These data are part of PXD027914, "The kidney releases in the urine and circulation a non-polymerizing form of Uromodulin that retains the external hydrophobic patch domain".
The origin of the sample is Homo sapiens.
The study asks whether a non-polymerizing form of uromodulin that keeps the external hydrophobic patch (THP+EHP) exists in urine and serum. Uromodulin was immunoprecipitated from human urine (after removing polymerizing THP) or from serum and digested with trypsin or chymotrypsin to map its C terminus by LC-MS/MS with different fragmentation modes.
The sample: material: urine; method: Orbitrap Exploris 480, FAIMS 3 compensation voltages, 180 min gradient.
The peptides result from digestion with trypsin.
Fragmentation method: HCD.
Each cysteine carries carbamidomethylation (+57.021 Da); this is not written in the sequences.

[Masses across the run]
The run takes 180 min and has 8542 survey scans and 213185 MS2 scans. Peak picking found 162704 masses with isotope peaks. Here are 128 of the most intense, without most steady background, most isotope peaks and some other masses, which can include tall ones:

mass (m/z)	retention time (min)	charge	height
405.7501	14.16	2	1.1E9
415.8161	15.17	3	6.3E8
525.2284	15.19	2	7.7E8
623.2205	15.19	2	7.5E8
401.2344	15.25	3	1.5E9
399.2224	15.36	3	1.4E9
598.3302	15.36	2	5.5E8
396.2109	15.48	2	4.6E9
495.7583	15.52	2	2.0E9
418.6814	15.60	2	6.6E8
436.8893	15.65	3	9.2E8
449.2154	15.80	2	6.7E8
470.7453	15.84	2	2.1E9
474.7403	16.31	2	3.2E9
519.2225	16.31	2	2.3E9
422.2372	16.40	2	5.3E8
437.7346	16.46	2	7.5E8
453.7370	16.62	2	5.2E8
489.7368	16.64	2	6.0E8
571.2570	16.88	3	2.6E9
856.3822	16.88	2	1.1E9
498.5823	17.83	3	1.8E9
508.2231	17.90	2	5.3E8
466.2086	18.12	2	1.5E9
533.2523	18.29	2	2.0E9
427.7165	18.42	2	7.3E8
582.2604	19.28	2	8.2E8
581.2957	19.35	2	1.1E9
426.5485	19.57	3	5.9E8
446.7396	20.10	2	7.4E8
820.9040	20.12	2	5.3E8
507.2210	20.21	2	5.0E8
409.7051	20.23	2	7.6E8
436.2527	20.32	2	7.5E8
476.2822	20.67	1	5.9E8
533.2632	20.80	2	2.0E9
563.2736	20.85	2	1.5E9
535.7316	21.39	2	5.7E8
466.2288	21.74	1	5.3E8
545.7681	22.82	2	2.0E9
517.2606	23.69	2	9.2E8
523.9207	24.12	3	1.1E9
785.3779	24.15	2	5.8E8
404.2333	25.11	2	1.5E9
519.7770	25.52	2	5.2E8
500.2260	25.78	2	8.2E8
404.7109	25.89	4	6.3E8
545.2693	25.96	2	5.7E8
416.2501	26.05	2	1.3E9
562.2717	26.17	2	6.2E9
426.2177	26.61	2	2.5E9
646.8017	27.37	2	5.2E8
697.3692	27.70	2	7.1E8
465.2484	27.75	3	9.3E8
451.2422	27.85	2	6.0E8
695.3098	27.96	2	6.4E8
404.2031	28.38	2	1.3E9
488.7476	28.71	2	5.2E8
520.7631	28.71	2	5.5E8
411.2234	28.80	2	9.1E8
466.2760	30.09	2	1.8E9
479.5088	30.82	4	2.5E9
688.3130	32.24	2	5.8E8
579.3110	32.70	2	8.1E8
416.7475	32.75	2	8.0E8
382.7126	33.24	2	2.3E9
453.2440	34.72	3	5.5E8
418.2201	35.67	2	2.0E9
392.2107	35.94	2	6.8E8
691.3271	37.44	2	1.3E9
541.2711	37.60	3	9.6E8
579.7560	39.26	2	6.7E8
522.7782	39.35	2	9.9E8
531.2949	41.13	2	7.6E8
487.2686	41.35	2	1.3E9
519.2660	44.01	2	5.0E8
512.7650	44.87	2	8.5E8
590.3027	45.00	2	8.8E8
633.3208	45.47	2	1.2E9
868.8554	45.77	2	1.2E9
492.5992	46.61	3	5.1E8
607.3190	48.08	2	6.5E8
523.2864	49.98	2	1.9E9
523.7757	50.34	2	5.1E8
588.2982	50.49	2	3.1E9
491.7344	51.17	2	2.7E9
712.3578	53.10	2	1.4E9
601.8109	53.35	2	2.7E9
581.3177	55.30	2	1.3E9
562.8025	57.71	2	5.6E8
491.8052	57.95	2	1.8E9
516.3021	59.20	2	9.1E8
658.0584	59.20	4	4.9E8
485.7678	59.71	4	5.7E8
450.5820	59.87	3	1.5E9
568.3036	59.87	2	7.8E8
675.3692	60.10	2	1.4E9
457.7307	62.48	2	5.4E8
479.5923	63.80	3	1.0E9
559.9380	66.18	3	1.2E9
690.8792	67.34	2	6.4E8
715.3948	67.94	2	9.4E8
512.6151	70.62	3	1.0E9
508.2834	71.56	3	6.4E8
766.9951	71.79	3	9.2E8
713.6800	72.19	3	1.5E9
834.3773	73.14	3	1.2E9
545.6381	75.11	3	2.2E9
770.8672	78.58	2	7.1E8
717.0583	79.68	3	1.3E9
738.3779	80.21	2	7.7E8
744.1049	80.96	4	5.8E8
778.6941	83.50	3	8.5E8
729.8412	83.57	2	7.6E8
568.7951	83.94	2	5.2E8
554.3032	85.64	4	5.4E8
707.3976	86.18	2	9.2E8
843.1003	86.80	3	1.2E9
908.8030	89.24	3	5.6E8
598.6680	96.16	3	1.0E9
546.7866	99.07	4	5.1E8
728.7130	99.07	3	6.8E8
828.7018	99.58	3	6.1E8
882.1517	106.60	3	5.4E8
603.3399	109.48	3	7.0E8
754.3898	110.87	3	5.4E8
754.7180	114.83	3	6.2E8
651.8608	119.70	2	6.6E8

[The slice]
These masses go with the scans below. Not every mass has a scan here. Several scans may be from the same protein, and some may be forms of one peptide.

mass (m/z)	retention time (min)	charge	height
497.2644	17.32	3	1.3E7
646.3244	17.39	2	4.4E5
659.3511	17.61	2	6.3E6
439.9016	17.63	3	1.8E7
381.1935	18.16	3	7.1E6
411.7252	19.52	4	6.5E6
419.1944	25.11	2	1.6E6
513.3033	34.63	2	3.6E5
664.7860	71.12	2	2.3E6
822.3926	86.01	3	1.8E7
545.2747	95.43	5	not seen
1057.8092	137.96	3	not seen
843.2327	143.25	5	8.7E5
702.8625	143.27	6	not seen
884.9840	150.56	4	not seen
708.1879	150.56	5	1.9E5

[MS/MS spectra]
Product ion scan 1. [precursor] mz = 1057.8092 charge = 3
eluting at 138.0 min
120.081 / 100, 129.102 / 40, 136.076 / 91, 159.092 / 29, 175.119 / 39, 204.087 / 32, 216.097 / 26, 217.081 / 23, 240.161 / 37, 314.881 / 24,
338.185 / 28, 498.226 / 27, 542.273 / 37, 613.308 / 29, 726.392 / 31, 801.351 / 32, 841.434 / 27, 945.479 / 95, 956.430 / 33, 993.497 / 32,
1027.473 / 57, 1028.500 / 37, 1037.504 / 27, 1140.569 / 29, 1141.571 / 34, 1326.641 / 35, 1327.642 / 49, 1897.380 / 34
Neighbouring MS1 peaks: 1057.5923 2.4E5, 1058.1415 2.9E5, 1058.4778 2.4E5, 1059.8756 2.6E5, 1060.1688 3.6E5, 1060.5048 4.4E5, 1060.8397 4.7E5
Leading candidate: GSLVKDSQYEMDSEFEGELADDLAGFYR, probability 0.90
From: Aminopeptidase N (ANPEP, P15144)
Peak labels: 175.12 [y1], 338.19 [y2], 542.27 [y4], 613.31 [y5], 726.39 [y6], 841.43 [y7], 956.43 [y8], 1027.47 [y9], 1140.57 [y10], 1326.64 [y12], 216.10 [internal SQ], 217.08 [internal SE], 120.08 [immonium F], 136.08 [immonium Y], 1141.57 [y10 iso1], 1327.64 [y12 iso1]

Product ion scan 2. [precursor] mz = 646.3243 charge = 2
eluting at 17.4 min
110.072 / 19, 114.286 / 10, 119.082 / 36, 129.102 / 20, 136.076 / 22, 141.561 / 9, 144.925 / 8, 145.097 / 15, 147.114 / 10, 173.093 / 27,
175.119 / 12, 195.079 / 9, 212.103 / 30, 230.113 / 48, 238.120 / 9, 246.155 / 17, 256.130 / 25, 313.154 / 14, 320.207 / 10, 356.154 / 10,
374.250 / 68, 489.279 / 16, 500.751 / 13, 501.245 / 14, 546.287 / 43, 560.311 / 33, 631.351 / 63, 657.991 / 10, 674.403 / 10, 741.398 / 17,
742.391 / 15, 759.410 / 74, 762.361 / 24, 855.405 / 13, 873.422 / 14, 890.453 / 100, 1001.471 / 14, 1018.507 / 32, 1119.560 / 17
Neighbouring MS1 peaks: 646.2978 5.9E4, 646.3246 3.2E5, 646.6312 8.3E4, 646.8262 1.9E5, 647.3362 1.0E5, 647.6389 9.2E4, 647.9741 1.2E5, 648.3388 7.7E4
Leading candidate: ATTQMQAADARK, probability 0.99
From: Aminopeptidase N (ANPEP, P15144)
Peak labels: 147.11 [y1], 374.25 [y3], 489.28 [y4], 560.31 [y5], 631.35 [y6], 759.41 [y7], 890.45 [y8], 1018.51 [y9], 1119.56 [y10], 173.09 [b2], 129.10 [y1-H2O], 741.40 [y7-H2O], 742.39 [y7-NH3], 873.42 [y8-NH3], 1001.47 [y9-NH3], 500.75 [y9-H2O 2+], 501.25 [y9-NH3 2+], 256.13 [b3-H2O], 145.10 [a2], 212.10 [internal TQ-H2O], 230.11 [internal TQ]

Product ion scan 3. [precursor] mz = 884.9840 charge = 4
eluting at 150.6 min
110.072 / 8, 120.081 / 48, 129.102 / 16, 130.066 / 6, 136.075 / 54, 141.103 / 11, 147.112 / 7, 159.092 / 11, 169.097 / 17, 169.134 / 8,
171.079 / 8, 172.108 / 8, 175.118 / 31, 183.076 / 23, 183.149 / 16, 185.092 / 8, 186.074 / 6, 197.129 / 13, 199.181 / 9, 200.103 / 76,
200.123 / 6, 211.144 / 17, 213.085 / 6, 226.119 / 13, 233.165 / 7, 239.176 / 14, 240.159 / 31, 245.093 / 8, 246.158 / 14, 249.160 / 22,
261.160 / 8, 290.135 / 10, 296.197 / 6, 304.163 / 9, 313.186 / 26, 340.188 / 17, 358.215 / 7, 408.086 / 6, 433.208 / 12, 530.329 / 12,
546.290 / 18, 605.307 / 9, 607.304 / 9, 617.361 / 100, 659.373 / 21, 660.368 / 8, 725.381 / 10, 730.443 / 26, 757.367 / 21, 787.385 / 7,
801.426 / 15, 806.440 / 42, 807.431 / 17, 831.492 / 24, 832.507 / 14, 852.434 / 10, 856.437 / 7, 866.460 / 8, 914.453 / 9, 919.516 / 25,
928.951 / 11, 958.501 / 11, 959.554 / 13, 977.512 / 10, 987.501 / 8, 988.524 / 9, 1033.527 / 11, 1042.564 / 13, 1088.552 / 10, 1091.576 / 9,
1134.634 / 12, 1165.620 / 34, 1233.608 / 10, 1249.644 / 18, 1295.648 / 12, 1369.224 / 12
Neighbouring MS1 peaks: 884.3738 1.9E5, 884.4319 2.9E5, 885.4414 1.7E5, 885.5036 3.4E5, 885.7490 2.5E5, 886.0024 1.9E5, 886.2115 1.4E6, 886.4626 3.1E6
Leading candidate: AQIINDAFNLASAHKVPVTLALN[+0.9840]NTLFLIEER, probability 0.80; AQIINDAFNLASAHKVPVTLALNN[+0.9840]TLFLIEER, probability 0.10
From: Aminopeptidase N (ANPEP, P15144)
Peak labels, taking the likeliest candidate: 175.12 [y1], 304.16 [y2], 433.21 [y3], 546.29 [y4], 659.37 [y5], 806.44 [y6], 919.52 [y7], 1134.63 [y9], 1249.64 [y10], 200.10 [b2], 313.19 [b3], 987.50 [b9], 183.08 [b2-NH3], 856.44 [b8-NH3], 172.11 [a2], 296.20 [internal VPV], 110.07 [immonium H], 120.08 [immonium F]

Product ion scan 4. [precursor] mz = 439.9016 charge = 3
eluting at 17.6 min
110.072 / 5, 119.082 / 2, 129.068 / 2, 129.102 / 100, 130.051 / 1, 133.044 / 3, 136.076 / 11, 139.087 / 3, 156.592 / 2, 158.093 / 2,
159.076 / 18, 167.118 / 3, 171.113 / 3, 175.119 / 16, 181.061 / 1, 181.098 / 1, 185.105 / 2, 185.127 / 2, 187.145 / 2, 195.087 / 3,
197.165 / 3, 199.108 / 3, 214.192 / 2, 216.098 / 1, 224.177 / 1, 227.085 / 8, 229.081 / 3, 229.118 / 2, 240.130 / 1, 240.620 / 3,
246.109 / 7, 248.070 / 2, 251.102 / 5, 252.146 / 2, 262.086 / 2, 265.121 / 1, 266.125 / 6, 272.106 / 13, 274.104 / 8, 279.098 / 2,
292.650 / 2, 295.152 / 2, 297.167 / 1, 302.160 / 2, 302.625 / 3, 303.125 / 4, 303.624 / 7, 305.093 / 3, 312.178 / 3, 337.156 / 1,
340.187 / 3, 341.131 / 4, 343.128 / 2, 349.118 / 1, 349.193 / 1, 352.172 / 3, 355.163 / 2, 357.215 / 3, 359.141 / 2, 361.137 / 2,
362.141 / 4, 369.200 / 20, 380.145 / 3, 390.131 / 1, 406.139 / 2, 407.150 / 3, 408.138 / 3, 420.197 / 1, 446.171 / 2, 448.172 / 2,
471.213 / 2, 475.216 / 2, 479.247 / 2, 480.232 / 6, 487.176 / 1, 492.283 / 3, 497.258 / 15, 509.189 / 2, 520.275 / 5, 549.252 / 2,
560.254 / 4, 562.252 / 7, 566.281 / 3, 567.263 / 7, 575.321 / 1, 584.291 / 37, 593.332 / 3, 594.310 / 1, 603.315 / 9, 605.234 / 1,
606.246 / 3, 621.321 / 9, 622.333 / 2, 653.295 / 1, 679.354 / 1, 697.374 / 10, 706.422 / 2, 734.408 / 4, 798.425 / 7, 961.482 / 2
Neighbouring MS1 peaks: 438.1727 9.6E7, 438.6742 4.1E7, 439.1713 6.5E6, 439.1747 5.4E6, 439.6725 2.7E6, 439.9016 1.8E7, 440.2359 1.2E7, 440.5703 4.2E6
Leading candidate: KLN[+0.9840]YTLSQGHR, probability 0.98
From: Aminopeptidase N (ANPEP, P15144)
Peak labels: 175.12 [y1], 312.18 [y2], 156.59 [y2 2+], 369.20 [y3], 185.11 [y3 2+], 497.26 [y4], 584.29 [y5], 292.65 [y5 2+], 697.37 [y6], 349.19 [y6 2+], 798.43 [y7], 961.48 [y8], 357.22 [b3], 520.28 [b4], 621.32 [b5], 734.41 [b6], 158.09 [y1-NH3], 295.15 [y2-NH3], 352.17 [y3-NH3], 479.25 [y4-H2O], 480.23 [y4-NH3], 240.62 [y4-NH3 2+], 566.28 [y5-H2O], 567.26 [y5-NH3], 679.35 [y6-H2O], 224.18 [b2-H2O], 340.19 [b3-NH3], 603.32 [b5-H2O], 302.16 [b5-H2O 2+], 214.19 [a2], 492.28 [a4], 593.33 [a5], 380.15 [internal N[+0.9840]YT], 110.07 [immonium H], 136.08 [immonium Y]

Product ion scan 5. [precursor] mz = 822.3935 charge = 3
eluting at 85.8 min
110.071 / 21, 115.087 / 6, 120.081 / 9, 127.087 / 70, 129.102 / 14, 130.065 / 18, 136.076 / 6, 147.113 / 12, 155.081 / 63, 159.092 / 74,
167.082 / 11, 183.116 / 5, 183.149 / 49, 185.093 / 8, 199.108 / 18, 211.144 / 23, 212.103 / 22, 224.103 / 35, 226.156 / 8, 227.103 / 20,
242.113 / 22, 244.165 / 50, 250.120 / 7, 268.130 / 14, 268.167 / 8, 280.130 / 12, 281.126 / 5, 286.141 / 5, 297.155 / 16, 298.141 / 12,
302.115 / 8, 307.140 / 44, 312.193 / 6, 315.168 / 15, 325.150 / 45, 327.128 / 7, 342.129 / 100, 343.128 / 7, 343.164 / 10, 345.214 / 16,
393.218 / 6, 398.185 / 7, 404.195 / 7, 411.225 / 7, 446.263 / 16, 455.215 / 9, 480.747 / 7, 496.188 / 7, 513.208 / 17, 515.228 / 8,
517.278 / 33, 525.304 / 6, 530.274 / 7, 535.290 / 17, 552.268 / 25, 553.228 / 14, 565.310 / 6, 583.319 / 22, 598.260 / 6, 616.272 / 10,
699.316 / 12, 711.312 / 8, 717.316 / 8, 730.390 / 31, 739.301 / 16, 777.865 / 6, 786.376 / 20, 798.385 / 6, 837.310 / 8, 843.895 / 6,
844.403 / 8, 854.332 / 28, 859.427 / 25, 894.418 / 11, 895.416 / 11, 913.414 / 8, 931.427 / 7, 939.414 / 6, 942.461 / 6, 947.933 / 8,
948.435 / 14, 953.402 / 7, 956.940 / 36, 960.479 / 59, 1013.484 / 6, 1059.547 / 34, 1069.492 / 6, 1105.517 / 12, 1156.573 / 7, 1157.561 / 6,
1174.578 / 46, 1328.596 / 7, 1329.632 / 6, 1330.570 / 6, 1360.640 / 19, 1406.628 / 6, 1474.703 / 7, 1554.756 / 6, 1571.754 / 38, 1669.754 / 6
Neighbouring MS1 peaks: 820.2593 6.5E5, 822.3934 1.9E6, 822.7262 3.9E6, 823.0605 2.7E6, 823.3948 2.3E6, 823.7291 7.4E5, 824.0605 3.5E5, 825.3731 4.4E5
Leading candidate: GPSTPLPEDPNWN[+0.9840]VTEFHTTPK, probability 0.99
From: Aminopeptidase N (ANPEP, P15144)
Peak labels: 147.11 [y1], 244.17 [y2], 345.21 [y3], 446.26 [y4], 583.32 [y5], 730.39 [y6], 859.43 [y7], 960.48 [y8], 480.75 [y8 2+], 1059.55 [y9], 530.27 [y9 2+], 1174.58 [y10], 1360.64 [y11], 1474.70 [y12], 1571.75 [y13], 786.38 [y13 2+], 843.90 [y14 2+], 956.94 [y16 2+], 1013.48 [y17 2+], 155.08 [b2], 242.11 [b3], 343.16 [b4], 894.42 [b9], 1105.52 [b11], 1406.63 [b13], 129.10 [y1-H2O], 226.16 [y2-H2O], 565.31 [y5-H2O], 942.46 [y8-H2O], 1156.57 [y10-H2O], 1157.56 [y10-NH3], 777.87 [y13-NH3 2+], 1669.75 [y14-NH3], 947.93 [y16-H2O 2+], 948.44 [y16-NH3 2+], 224.10 [b3-H2O], 325.15 [b4-H2O], 535.29 [b6-H2O], 127.09 [a2], 315.17 [a4], 167.08 [internal PS-H2O], 183.15 [internal PL-CO], 185.09 [internal PS], 199.11 [internal TP], 211.14 [internal PL], 212.10 [internal PN], 227.10 [internal PE], 268.13 [internal PST-H2O], 286.14 [internal PST], 302.12 [internal WN[+0.9840]], 312.19 [internal TPL], 327.13 [internal DPN], 342.13 [internal PED], 398.19 [internal PNW], 455.22 [internal LPED], 513.21 [internal DPNW], 515.23 [internal NWN[+0.9840]V], 552.27 [internal PLPED], 553.23 [internal PEDPN], 739.30 [internal PEDPNW], 110.07 [immonium H], 120.08 [immonium F], 159.09 [immonium W], 844.40 [y14 2+ iso1], 895.42 [b9 iso1]

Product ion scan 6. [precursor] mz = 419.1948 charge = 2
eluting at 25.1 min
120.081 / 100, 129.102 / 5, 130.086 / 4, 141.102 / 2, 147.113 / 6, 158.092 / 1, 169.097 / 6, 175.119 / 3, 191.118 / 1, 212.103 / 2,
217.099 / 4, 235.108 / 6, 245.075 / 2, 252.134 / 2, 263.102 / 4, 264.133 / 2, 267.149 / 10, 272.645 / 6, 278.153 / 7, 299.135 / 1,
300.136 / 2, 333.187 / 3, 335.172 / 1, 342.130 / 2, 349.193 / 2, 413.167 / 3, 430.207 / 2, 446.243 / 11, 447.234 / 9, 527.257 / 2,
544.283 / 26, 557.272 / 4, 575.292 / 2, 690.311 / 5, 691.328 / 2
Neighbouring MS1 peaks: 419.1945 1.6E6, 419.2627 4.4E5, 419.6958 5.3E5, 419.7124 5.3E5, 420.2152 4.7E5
Leading candidate: FDEPAMK, probability 0.99
From: Aminopeptidase N (ANPEP, P15144)
Peak labels: 147.11 [y1], 278.15 [y2], 349.19 [y3], 446.24 [y4], 690.31 [y6], 263.10 [b2], 129.10 [y1-H2O], 130.09 [y1-NH3], 557.27 [y5-H2O], 235.11 [a2], 141.10 [internal PA-CO], 169.10 [internal PA], 245.08 [internal DE], 300.14 [internal PAM], 342.13 [internal DEP], 413.17 [internal DEPA], 120.08 [immonium F]

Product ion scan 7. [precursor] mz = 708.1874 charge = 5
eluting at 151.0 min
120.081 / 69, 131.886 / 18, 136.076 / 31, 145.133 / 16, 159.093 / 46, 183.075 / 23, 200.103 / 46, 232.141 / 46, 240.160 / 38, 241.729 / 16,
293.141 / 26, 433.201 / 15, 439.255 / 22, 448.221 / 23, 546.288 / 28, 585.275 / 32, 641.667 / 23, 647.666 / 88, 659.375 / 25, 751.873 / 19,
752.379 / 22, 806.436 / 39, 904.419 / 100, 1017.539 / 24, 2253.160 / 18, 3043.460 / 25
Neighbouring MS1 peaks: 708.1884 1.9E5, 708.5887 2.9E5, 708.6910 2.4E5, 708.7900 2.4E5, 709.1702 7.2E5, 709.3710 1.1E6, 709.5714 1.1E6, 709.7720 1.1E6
Leading candidate: AQIIN[+0.9840]DAFNLASAHKVPVTLALNNTLFLIEER, probability 0.20; AQIINDAFN[+0.9840]LASAHKVPVTLALNNTLFLIEER, probability 0.20; AQIINDAFNLASAHKVPVTLALN[+0.9840]NTLFLIEER, probability 0.10; AQIINDAFNLASAHKVPVTLALNN[+0.9840]TLFLIEER, probability 0.10
From: Aminopeptidase N (ANPEP, P15144), if the peptide is right
Peak labels, taking the likeliest candidate: 433.20 [y3], 546.29 [y4], 659.38 [y5], 806.44 [y6], 200.10 [b2], 183.08 [b2-NH3], 120.08 [immonium F]

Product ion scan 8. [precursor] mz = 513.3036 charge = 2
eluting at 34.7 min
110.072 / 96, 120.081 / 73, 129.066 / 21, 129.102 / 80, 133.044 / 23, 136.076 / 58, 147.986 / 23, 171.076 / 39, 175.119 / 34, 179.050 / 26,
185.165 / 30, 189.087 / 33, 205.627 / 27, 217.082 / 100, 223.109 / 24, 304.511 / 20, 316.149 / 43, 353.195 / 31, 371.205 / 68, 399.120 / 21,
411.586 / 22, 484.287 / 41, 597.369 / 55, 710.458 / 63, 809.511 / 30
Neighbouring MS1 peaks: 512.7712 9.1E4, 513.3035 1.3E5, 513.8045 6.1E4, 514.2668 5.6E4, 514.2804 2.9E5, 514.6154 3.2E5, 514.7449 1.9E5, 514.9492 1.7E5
Leading candidate: TDVIIIHSK, probability 0.99
From: Aminopeptidase N (ANPEP, P15144)
Peak labels: 371.21 [y3], 484.29 [y4], 597.37 [y5], 710.46 [y6], 809.51 [y7], 217.08 [b2], 316.15 [b3], 129.10 [y1-H2O], 353.20 [y3-H2O], 189.09 [a2], 110.07 [immonium H]

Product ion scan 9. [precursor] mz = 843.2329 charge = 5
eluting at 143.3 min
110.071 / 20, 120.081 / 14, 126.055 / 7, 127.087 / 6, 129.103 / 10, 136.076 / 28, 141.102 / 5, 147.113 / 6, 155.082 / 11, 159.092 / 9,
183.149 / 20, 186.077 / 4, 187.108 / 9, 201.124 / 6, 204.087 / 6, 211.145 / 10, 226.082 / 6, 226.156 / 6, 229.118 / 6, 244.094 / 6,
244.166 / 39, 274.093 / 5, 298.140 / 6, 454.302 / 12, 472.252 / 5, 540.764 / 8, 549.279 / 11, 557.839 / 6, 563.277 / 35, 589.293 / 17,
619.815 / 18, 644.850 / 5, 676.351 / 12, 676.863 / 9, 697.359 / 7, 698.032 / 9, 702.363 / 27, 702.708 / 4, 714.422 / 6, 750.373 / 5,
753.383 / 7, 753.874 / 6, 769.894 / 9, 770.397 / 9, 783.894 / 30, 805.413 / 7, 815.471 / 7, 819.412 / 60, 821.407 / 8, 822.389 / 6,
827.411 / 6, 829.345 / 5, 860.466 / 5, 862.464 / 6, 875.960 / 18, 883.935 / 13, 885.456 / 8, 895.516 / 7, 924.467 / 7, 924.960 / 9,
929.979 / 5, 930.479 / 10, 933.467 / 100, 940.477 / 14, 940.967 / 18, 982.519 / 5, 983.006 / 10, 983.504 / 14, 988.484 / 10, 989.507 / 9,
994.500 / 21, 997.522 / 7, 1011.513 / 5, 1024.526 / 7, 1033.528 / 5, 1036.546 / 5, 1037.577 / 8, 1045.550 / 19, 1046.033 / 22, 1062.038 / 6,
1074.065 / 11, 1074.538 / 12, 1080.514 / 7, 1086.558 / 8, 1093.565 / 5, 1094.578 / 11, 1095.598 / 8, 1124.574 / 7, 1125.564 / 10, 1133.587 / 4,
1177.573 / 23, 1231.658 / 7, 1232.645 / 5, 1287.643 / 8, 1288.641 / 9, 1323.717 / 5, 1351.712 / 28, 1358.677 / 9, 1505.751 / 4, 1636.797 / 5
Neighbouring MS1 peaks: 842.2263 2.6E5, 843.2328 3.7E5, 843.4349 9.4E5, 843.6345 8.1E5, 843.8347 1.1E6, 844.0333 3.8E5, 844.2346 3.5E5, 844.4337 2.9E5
Leading candidate: IWARPSAIAAGHGDYALN[+0.9840]VTGPILNFFAGHYDTPYPLPK, probability 0.99
From: Aminopeptidase N (ANPEP, P15144)
Peak labels: 147.11 [y1], 244.17 [y2], 454.30 [y4], 714.42 [y6], 815.47 [y7], 930.48 [y8], 1093.57 [y9], 1287.64 [y11], 1358.68 [y12], 1505.75 [y13], 753.38 [y13 2+], 883.94 [y15 2+], 940.48 [y16 2+], 1045.55 [y18 2+], 697.36 [y18 3+], 1074.07 [y19 2+], 1124.57 [y20 2+], 821.41 [y22 3+], 994.50 [y27 3+], 895.52 [b8], 1037.58 [b10], 1231.66 [b12], 644.85 [b13 2+], 702.36 [b14 2+], 783.89 [b15 2+], 819.41 [b16 2+], 875.96 [b17 2+], 933.47 [b18 2+], 983.01 [b19 2+], 1033.53 [b20 2+], 1062.04 [b21 2+], 129.10 [y1-H2O], 226.16 [y2-H2O], 988.48 [y17-NH3 2+], 1036.55 [y18-H2O 2+], 924.47 [b18-H2O 2+], 924.96 [b18-NH3 2+], 1024.53 [b20-H2O 2+], 127.09 [internal GP-CO], 155.08 [internal GP], 183.15 [internal PI-CO], 201.12 [internal VT], 211.15 [internal PI], 229.12 [internal LN[+0.9840]], 110.07 [immonium H], 120.08 [immonium F], 136.08 [immonium Y], 159.09 [immonium W], 983.50 [b19 2+ iso1], 1288.64 [y11 iso1]

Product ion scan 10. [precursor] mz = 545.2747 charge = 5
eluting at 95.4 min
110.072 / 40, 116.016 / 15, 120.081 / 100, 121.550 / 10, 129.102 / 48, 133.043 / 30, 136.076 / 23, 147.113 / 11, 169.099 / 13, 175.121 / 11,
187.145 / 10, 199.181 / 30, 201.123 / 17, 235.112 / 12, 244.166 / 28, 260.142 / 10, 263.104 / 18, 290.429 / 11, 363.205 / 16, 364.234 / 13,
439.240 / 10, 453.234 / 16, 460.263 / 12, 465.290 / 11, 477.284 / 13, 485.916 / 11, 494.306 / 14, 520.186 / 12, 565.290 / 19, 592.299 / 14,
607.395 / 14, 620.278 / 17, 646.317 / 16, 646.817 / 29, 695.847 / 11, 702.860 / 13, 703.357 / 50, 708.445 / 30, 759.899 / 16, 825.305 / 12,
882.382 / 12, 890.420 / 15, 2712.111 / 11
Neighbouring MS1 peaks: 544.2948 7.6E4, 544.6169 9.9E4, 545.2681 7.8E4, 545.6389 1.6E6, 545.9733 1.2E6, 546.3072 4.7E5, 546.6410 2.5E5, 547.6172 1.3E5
Leading candidate: KSFPCFDEPAMKAEFN[+0.9840]ITLIHPK with an M+1 precursor, probability 0.90
From: Aminopeptidase N (ANPEP, P15144)
Peak labels: 147.11 [y1], 244.17 [y2], 494.31 [y4], 607.40 [y5], 708.45 [y6], 363.21 [b3], 460.26 [b4], 620.28 [b5], 882.38 [b7], 129.10 [y1-H2O], 477.28 [y4-NH3], 364.23 [internal LIH], 520.19 [internal PCFD], 110.07 [immonium H], 120.08 [immonium F], 133.04 [immonium C(cam)]

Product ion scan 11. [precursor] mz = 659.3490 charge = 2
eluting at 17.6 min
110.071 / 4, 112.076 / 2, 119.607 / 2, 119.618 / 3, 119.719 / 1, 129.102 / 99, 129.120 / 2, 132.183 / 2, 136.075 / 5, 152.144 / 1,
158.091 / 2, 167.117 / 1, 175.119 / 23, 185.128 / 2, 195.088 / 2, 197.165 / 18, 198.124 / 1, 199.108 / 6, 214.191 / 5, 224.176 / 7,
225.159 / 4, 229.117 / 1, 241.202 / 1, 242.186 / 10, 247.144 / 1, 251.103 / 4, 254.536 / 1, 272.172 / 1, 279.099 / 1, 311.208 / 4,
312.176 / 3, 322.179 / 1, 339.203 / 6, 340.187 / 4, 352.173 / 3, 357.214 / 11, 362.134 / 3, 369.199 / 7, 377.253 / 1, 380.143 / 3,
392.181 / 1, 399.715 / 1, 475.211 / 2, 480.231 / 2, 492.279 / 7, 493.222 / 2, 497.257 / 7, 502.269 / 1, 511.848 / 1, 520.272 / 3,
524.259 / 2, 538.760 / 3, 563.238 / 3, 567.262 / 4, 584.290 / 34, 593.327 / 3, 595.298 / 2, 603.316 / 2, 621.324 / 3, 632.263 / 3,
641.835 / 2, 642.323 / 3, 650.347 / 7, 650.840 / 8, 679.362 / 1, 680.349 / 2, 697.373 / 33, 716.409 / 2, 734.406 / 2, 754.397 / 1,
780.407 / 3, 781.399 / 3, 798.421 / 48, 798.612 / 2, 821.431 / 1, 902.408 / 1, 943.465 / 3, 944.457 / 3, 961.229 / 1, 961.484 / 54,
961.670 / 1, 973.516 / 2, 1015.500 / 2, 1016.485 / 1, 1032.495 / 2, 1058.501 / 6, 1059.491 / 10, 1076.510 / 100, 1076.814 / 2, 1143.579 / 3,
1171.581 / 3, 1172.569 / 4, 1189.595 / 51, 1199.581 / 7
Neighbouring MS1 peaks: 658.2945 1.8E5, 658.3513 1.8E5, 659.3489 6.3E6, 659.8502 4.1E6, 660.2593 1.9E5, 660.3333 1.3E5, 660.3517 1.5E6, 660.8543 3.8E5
The same neutral mass as scan 4, at another charge and at about the same time. The peaks in common include scan 4's y1, y2, y3, y4, y5, y6, y7 and y8.
Leading candidate: KLN[+0.9840]YTLSQGHR, probability 0.99
From: Aminopeptidase N (ANPEP, P15144)
Peak labels: 175.12 [y1], 312.18 [y2], 369.20 [y3], 497.26 [y4], 584.29 [y5], 697.37 [y6], 798.42 [y7], 399.72 [y7 2+], 961.48 [y8], 1076.51 [y9], 538.76 [y9 2+], 1189.60 [y10], 595.30 [y10 2+], 242.19 [b2], 357.21 [b3], 520.27 [b4], 621.32 [b5], 734.41 [b6], 1143.58 [b10], 158.09 [y1-NH3], 352.17 [y3-NH3], 480.23 [y4-NH3], 567.26 [y5-NH3], 679.36 [y6-H2O], 680.35 [y6-NH3], 780.41 [y7-H2O], 781.40 [y7-NH3], 943.47 [y8-H2O], 944.46 [y8-NH3], 1058.50 [y9-H2O], 1059.49 [y9-NH3], 1171.58 [y10-H2O], 1172.57 [y10-NH3], 224.18 [b2-H2O], 225.16 [b2-NH3], 339.20 [b3-H2O], 340.19 [b3-NH3], 502.27 [b4-H2O], 603.32 [b5-H2O], 214.19 [a2], 492.28 [a4], 593.33 [a5], 650.35 [precursor-H2O 2+], 650.84 [precursor-NH3 2+], 195.09 [internal GH], 229.12 [internal LN[+0.9840]], 251.10 [internal N[+0.9840]Y-CO], 279.10 [internal N[+0.9840]Y], 362.13 [internal N[+0.9840]YT-H2O], 380.14 [internal N[+0.9840]YT], 392.18 [internal LN[+0.9840]Y], 110.07 [immonium H], 136.08 [immonium Y]

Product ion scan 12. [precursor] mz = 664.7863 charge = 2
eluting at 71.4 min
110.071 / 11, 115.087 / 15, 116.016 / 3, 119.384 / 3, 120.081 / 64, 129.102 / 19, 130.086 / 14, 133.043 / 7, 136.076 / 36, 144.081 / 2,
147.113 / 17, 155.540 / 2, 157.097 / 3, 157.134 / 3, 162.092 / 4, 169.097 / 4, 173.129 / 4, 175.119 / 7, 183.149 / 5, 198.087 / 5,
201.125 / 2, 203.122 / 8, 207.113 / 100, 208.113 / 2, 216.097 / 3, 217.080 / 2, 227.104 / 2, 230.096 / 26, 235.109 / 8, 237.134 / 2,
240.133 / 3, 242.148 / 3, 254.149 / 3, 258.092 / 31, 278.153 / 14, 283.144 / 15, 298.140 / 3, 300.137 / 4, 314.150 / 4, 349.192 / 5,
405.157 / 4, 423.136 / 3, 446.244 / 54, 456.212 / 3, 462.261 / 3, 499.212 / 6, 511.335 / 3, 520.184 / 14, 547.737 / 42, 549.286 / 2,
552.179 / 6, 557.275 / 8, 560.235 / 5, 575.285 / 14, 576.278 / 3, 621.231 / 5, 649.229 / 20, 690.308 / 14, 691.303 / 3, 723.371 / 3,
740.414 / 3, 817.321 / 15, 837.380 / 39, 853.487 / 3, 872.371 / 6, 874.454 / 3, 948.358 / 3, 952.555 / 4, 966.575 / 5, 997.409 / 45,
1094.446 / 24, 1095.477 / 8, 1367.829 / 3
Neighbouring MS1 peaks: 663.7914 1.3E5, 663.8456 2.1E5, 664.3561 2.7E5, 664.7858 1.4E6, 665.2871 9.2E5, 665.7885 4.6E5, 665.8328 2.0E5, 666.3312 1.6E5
Relative to scan 6, the neutral mass is about 491.18 Da heavier. The peaks in common include that scan's y1, y2, y3, y4 and y6.
Leading candidate: SFPCFDEPAMK, probability 0.99
From: Aminopeptidase N (ANPEP, P15144)
Peak labels: 147.11 [y1], 278.15 [y2], 349.19 [y3], 446.24 [y4], 575.29 [y5], 690.31 [y6], 837.38 [y7], 997.41 [y8], 499.21 [y8 2+], 1094.45 [y9], 547.74 [y9 2+], 235.11 [b2], 129.10 [y1-H2O], 130.09 [y1-NH3], 557.28 [y5-H2O], 314.15 [b3-H2O], 207.11 [a2], 169.10 [internal PA], 227.10 [internal EP], 230.10 [internal PC-CO], 258.09 [internal PC], 298.14 [internal EPA], 300.14 [internal PAM], 405.16 [internal FPC], 423.14 [internal CFD], 520.18 [internal PCFD], 552.18 [internal CFDE], 649.23 [internal PCFDE], 120.08 [immonium F], 133.04 [immonium C(cam)]

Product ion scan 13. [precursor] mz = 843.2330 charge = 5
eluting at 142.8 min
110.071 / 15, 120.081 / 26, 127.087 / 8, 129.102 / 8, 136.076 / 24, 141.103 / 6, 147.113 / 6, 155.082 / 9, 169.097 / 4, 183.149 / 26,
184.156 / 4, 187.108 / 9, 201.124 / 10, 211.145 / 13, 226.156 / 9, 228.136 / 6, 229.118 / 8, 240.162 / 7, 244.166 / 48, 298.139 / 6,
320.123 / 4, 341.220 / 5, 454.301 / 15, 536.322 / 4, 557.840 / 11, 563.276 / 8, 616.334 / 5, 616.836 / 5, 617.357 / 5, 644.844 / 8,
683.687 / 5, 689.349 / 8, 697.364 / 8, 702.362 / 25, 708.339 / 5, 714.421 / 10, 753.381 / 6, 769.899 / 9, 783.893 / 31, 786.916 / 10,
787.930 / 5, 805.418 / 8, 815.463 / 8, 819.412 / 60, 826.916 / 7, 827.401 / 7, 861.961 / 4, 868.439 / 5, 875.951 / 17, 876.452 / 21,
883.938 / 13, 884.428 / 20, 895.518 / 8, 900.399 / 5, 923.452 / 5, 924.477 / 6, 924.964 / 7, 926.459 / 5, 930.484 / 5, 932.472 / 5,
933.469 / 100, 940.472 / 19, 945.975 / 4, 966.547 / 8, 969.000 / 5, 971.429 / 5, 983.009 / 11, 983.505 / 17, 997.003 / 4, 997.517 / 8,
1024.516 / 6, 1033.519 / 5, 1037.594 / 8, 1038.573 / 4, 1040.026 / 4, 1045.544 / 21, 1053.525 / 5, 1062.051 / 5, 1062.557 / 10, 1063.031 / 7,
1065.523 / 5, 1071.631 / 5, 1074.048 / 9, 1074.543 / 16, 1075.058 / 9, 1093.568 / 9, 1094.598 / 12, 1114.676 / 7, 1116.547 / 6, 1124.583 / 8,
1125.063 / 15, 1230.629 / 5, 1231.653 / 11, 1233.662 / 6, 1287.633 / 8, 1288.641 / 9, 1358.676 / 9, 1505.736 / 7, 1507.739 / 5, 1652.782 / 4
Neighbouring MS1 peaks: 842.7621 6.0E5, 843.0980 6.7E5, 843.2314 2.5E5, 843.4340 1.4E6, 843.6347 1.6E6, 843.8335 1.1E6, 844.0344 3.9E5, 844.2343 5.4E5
The same precursor as scan 9. Recurring here: scan 9's y13, y13 2+, y15 2+, y16 2+, y18 2+, y18 3+, y19 2+ and y20 2+.
Leading candidate: IWARPSAIAAGHGDYALN[+0.9840]VTGPILNFFAGHYDTPYPLPK, probability 0.90
From: Aminopeptidase N (ANPEP, P15144)
Peak labels: 147.11 [y1], 244.17 [y2], 454.30 [y4], 617.36 [y5], 714.42 [y6], 815.46 [y7], 930.48 [y8], 1093.57 [y9], 1230.63 [y10], 1287.63 [y11], 1358.68 [y12], 1505.74 [y13], 753.38 [y13 2+], 1652.78 [y14], 826.92 [y14 2+], 883.94 [y15 2+], 940.47 [y16 2+], 997.00 [y17 2+], 1045.54 [y18 2+], 697.36 [y18 3+], 1074.05 [y19 2+], 1124.58 [y20 2+], 895.52 [b8], 966.55 [b9], 1037.59 [b10], 1094.60 [b11], 1231.65 [b12], 616.33 [b12 2+], 644.84 [b13 2+], 702.36 [b14 2+], 783.89 [b15 2+], 819.41 [b16 2+], 875.95 [b17 2+], 933.47 [b18 2+], 983.01 [b19 2+], 1033.52 [b20 2+], 689.35 [b20 3+], 1062.05 [b21 2+], 129.10 [y1-H2O], 226.16 [y2-H2O], 1065.52 [y19-NH3 2+], 924.48 [b18-H2O 2+], 924.96 [b18-NH3 2+], 1024.52 [b20-H2O 2+], 1053.53 [b21-NH3 2+], 127.09 [internal GP-CO], 155.08 [internal GP], 183.15 [internal PI-CO], 201.12 [internal VT], 211.15 [internal PI], 228.14 [internal LN], 229.12 [internal LN[+0.9840]], 341.22 [internal ILN], 110.07 [immonium H], 120.08 [immonium F], 136.08 [immonium Y], 616.84 [b12 2+ iso1], 876.45 [b17 2+ iso1], 983.51 [b19 2+ iso1], 1062.56 [b21 2+ iso1], 1074.54 [y19 2+ iso1], 1288.64 [y11 iso1]

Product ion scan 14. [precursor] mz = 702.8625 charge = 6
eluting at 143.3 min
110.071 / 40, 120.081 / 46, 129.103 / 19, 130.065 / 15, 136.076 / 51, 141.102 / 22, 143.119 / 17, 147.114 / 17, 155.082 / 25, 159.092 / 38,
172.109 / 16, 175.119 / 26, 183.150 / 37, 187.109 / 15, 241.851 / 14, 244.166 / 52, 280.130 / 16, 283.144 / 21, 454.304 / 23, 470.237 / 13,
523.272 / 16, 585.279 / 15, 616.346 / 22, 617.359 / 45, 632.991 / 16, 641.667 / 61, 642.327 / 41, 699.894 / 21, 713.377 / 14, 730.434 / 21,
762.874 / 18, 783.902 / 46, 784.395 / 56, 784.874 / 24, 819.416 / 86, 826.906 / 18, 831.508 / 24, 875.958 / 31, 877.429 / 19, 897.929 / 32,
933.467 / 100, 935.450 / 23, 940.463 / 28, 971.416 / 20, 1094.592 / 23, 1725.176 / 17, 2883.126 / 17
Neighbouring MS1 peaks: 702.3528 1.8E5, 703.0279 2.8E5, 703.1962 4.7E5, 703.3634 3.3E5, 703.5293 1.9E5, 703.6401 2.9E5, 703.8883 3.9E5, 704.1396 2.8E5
Same neutral mass as scan 13, at another charge and at about the same time. The peaks in common include that scan's b17 2+, b18 2+, y1, y2, y4, y5, y14 2+ and y16 2+.
Leading candidate: IWARPSAIAAGHGDYALN[+0.9840]VTGPILNFFAGHYDTPYPLPK, probability 0.90
From: Aminopeptidase N (ANPEP, P15144)
Peak labels: 147.11 [y1], 244.17 [y2], 454.30 [y4], 617.36 [y5], 826.91 [y14 2+], 940.46 [y16 2+], 1094.59 [b11], 616.35 [b12 2+], 783.90 [b15 2+], 819.42 [b16 2+], 875.96 [b17 2+], 933.47 [b18 2+], 129.10 [y1-H2O], 155.08 [internal GP], 110.07 [immonium H], 120.08 [immonium F], 136.08 [immonium Y], 159.09 [immonium W]

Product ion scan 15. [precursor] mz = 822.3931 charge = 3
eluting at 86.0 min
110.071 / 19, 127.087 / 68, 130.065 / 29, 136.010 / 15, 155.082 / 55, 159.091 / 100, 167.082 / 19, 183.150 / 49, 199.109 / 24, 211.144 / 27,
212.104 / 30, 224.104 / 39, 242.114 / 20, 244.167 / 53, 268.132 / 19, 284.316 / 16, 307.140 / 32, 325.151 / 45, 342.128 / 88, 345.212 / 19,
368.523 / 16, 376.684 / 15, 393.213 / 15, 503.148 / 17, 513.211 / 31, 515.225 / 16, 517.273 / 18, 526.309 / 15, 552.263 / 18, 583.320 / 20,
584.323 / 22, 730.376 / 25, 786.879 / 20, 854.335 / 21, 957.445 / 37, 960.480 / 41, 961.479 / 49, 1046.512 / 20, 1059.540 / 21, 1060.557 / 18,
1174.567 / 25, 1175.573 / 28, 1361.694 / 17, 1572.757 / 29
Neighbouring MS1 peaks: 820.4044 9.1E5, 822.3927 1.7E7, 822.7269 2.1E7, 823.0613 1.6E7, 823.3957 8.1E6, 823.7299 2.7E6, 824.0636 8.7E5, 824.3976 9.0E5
The same precursor as scan 5 and at about the same time. Shared peaks include that scan's b3, y2, y3, y5, y6, y8, y9 and y10.
Leading candidate: GPSTPLPEDPNWN[+0.9840]VTEFHTTPK, probability 0.85; GPSTPLPEDPN[+0.9840]WNVTEFHTTPK, probability 0.05
From: Aminopeptidase N (ANPEP, P15144)
Peak labels, taking the likeliest candidate: 244.17 [y2], 345.21 [y3], 583.32 [y5], 730.38 [y6], 960.48 [y8], 1059.54 [y9], 1174.57 [y10], 155.08 [b2], 242.11 [b3], 224.10 [b3-H2O], 325.15 [b4-H2O], 127.09 [a2], 183.15 [internal PL-CO], 199.11 [internal TP], 211.14 [internal PL], 212.10 [internal PN], 342.13 [internal PED], 513.21 [internal DPNW], 515.23 [internal NWN[+0.9840]V], 552.26 [internal PLPED], 110.07 [immonium H], 159.09 [immonium W], 961.48 [y8 iso1], 1175.57 [y10 iso1]

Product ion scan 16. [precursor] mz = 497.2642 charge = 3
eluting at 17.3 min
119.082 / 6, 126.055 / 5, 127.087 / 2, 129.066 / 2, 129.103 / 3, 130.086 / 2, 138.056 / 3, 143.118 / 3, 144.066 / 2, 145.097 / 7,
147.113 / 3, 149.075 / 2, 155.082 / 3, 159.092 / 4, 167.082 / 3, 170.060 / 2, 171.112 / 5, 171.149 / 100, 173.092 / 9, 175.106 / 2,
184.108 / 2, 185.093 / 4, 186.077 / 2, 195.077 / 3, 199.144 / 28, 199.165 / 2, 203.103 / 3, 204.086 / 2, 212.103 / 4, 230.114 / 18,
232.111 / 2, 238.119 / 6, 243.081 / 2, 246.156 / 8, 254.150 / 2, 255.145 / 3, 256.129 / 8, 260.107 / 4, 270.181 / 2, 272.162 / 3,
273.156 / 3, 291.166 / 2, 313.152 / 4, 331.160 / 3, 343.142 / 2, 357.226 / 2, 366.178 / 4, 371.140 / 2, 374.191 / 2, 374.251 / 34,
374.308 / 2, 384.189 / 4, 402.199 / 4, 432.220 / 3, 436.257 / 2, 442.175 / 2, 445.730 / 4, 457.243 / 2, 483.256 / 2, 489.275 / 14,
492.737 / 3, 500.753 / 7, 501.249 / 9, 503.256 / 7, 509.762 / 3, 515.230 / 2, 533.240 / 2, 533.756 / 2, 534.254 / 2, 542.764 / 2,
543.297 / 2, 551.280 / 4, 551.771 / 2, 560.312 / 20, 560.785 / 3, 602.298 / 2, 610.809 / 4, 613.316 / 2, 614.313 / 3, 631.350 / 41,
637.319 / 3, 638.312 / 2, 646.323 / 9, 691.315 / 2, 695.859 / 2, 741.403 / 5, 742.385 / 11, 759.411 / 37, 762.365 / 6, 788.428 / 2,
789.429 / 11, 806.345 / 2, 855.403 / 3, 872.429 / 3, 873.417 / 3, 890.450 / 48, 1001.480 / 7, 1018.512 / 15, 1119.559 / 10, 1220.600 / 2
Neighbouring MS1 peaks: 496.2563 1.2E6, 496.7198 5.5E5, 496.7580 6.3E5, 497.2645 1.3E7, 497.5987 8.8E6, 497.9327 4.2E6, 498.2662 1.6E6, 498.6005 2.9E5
Against scan 2, this peptide measures about 198.14 Da heavier. Recurring here: that scan's y3, y4, y5, y6, y7, y8, y9 and y10.
Leading candidate: VVATTQMQAADARK, probability 0.99
From: Aminopeptidase N (ANPEP, P15144)
Peak labels: 147.11 [y1], 374.25 [y3], 489.28 [y4], 560.31 [y5], 631.35 [y6], 759.41 [y7], 890.45 [y8], 445.73 [y8 2+], 1018.51 [y9], 509.76 [y9 2+], 1119.56 [y10], 1220.60 [y11], 610.81 [y11 2+], 646.32 [y12 2+], 695.86 [y13 2+], 199.14 [b2], 270.18 [b3], 129.10 [y1-H2O], 130.09 [y1-NH3], 357.23 [y3-NH3], 543.30 [y5-NH3], 741.40 [y7-H2O], 742.39 [y7-NH3], 872.43 [y8-H2O], 873.42 [y8-NH3], 1001.48 [y9-NH3], 500.75 [y9-H2O 2+], 501.25 [y9-NH3 2+], 551.28 [y10-H2O 2+], 551.77 [y10-NH3 2+], 602.30 [y11-NH3 2+], 637.32 [y12-H2O 2+], 171.15 [a2], 143.12 [internal VA-CO], 145.10 [internal AT-CO], 155.08 [internal AT-H2O], 171.11 [internal VA], 173.09 [internal AT], 175.11 [internal TT-CO], 185.09 [internal TT-H2O], 203.10 [internal TT], 212.10 [internal TQ-H2O], 230.11 [internal TQ], 232.11 [internal QM-CO], 254.15 [internal VAT-H2O], 260.11 [internal QM], 272.16 [internal VAT], 313.15 [internal TTQ-H2O], 331.16 [internal TTQ], 402.20 [internal ATTQ]

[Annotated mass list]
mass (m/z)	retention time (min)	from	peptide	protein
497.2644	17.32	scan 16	VVATTQMQAADARK	ANPEP
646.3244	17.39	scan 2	ATTQMQAADARK	ANPEP
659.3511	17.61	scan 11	KLN[+0.9840]YTLSQGHR	ANPEP
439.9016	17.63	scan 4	KLN[+0.9840]YTLSQGHR	ANPEP
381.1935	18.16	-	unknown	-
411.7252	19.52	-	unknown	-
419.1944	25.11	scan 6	FDEPAMK	ANPEP
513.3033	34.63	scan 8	TDVIIIHSK	ANPEP
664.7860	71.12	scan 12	SFPCFDEPAMK	ANPEP
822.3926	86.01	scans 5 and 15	GPSTPLPEDPNWN[+0.9840]VTEFHTTPK	ANPEP
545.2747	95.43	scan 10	KSFPCFDEPAMKAEFN[+0.9840]ITLIHPK with an M+1 precursor	ANPEP
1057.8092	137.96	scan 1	GSLVKDSQYEMDSEFEGELADDLAGFYR	ANPEP
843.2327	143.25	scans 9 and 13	IWARPSAIAAGHGDYALN[+0.9840]VTGPILNFFAGHYDTPYPLPK	ANPEP
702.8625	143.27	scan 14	IWARPSAIAAGHGDYALN[+0.9840]VTGPILNFFAGHYDTPYPLPK	ANPEP
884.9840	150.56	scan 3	AQIINDAFNLASAHKVPVTLALN[+0.9840]NTLFLIEER (uncertain)	ANPEP
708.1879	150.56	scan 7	AQIIN[+0.9840]DAFNLASAHKVPVTLALNNTLFLIEER (only a guess)	ANPEP, if the peptide is right

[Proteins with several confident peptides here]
- Scans 1, 2, 3, 4, 5, 6, 8, 9, 10, 11, 12, 13, 14, 15 and 16: 11 peptides of Aminopeptidase N (ANPEP, P15144). These scans cover residues 117-136, 168-195, 206-241, 253-274, 302-340 and 659-690 of its 967 residues. Scan 7 may belong here too.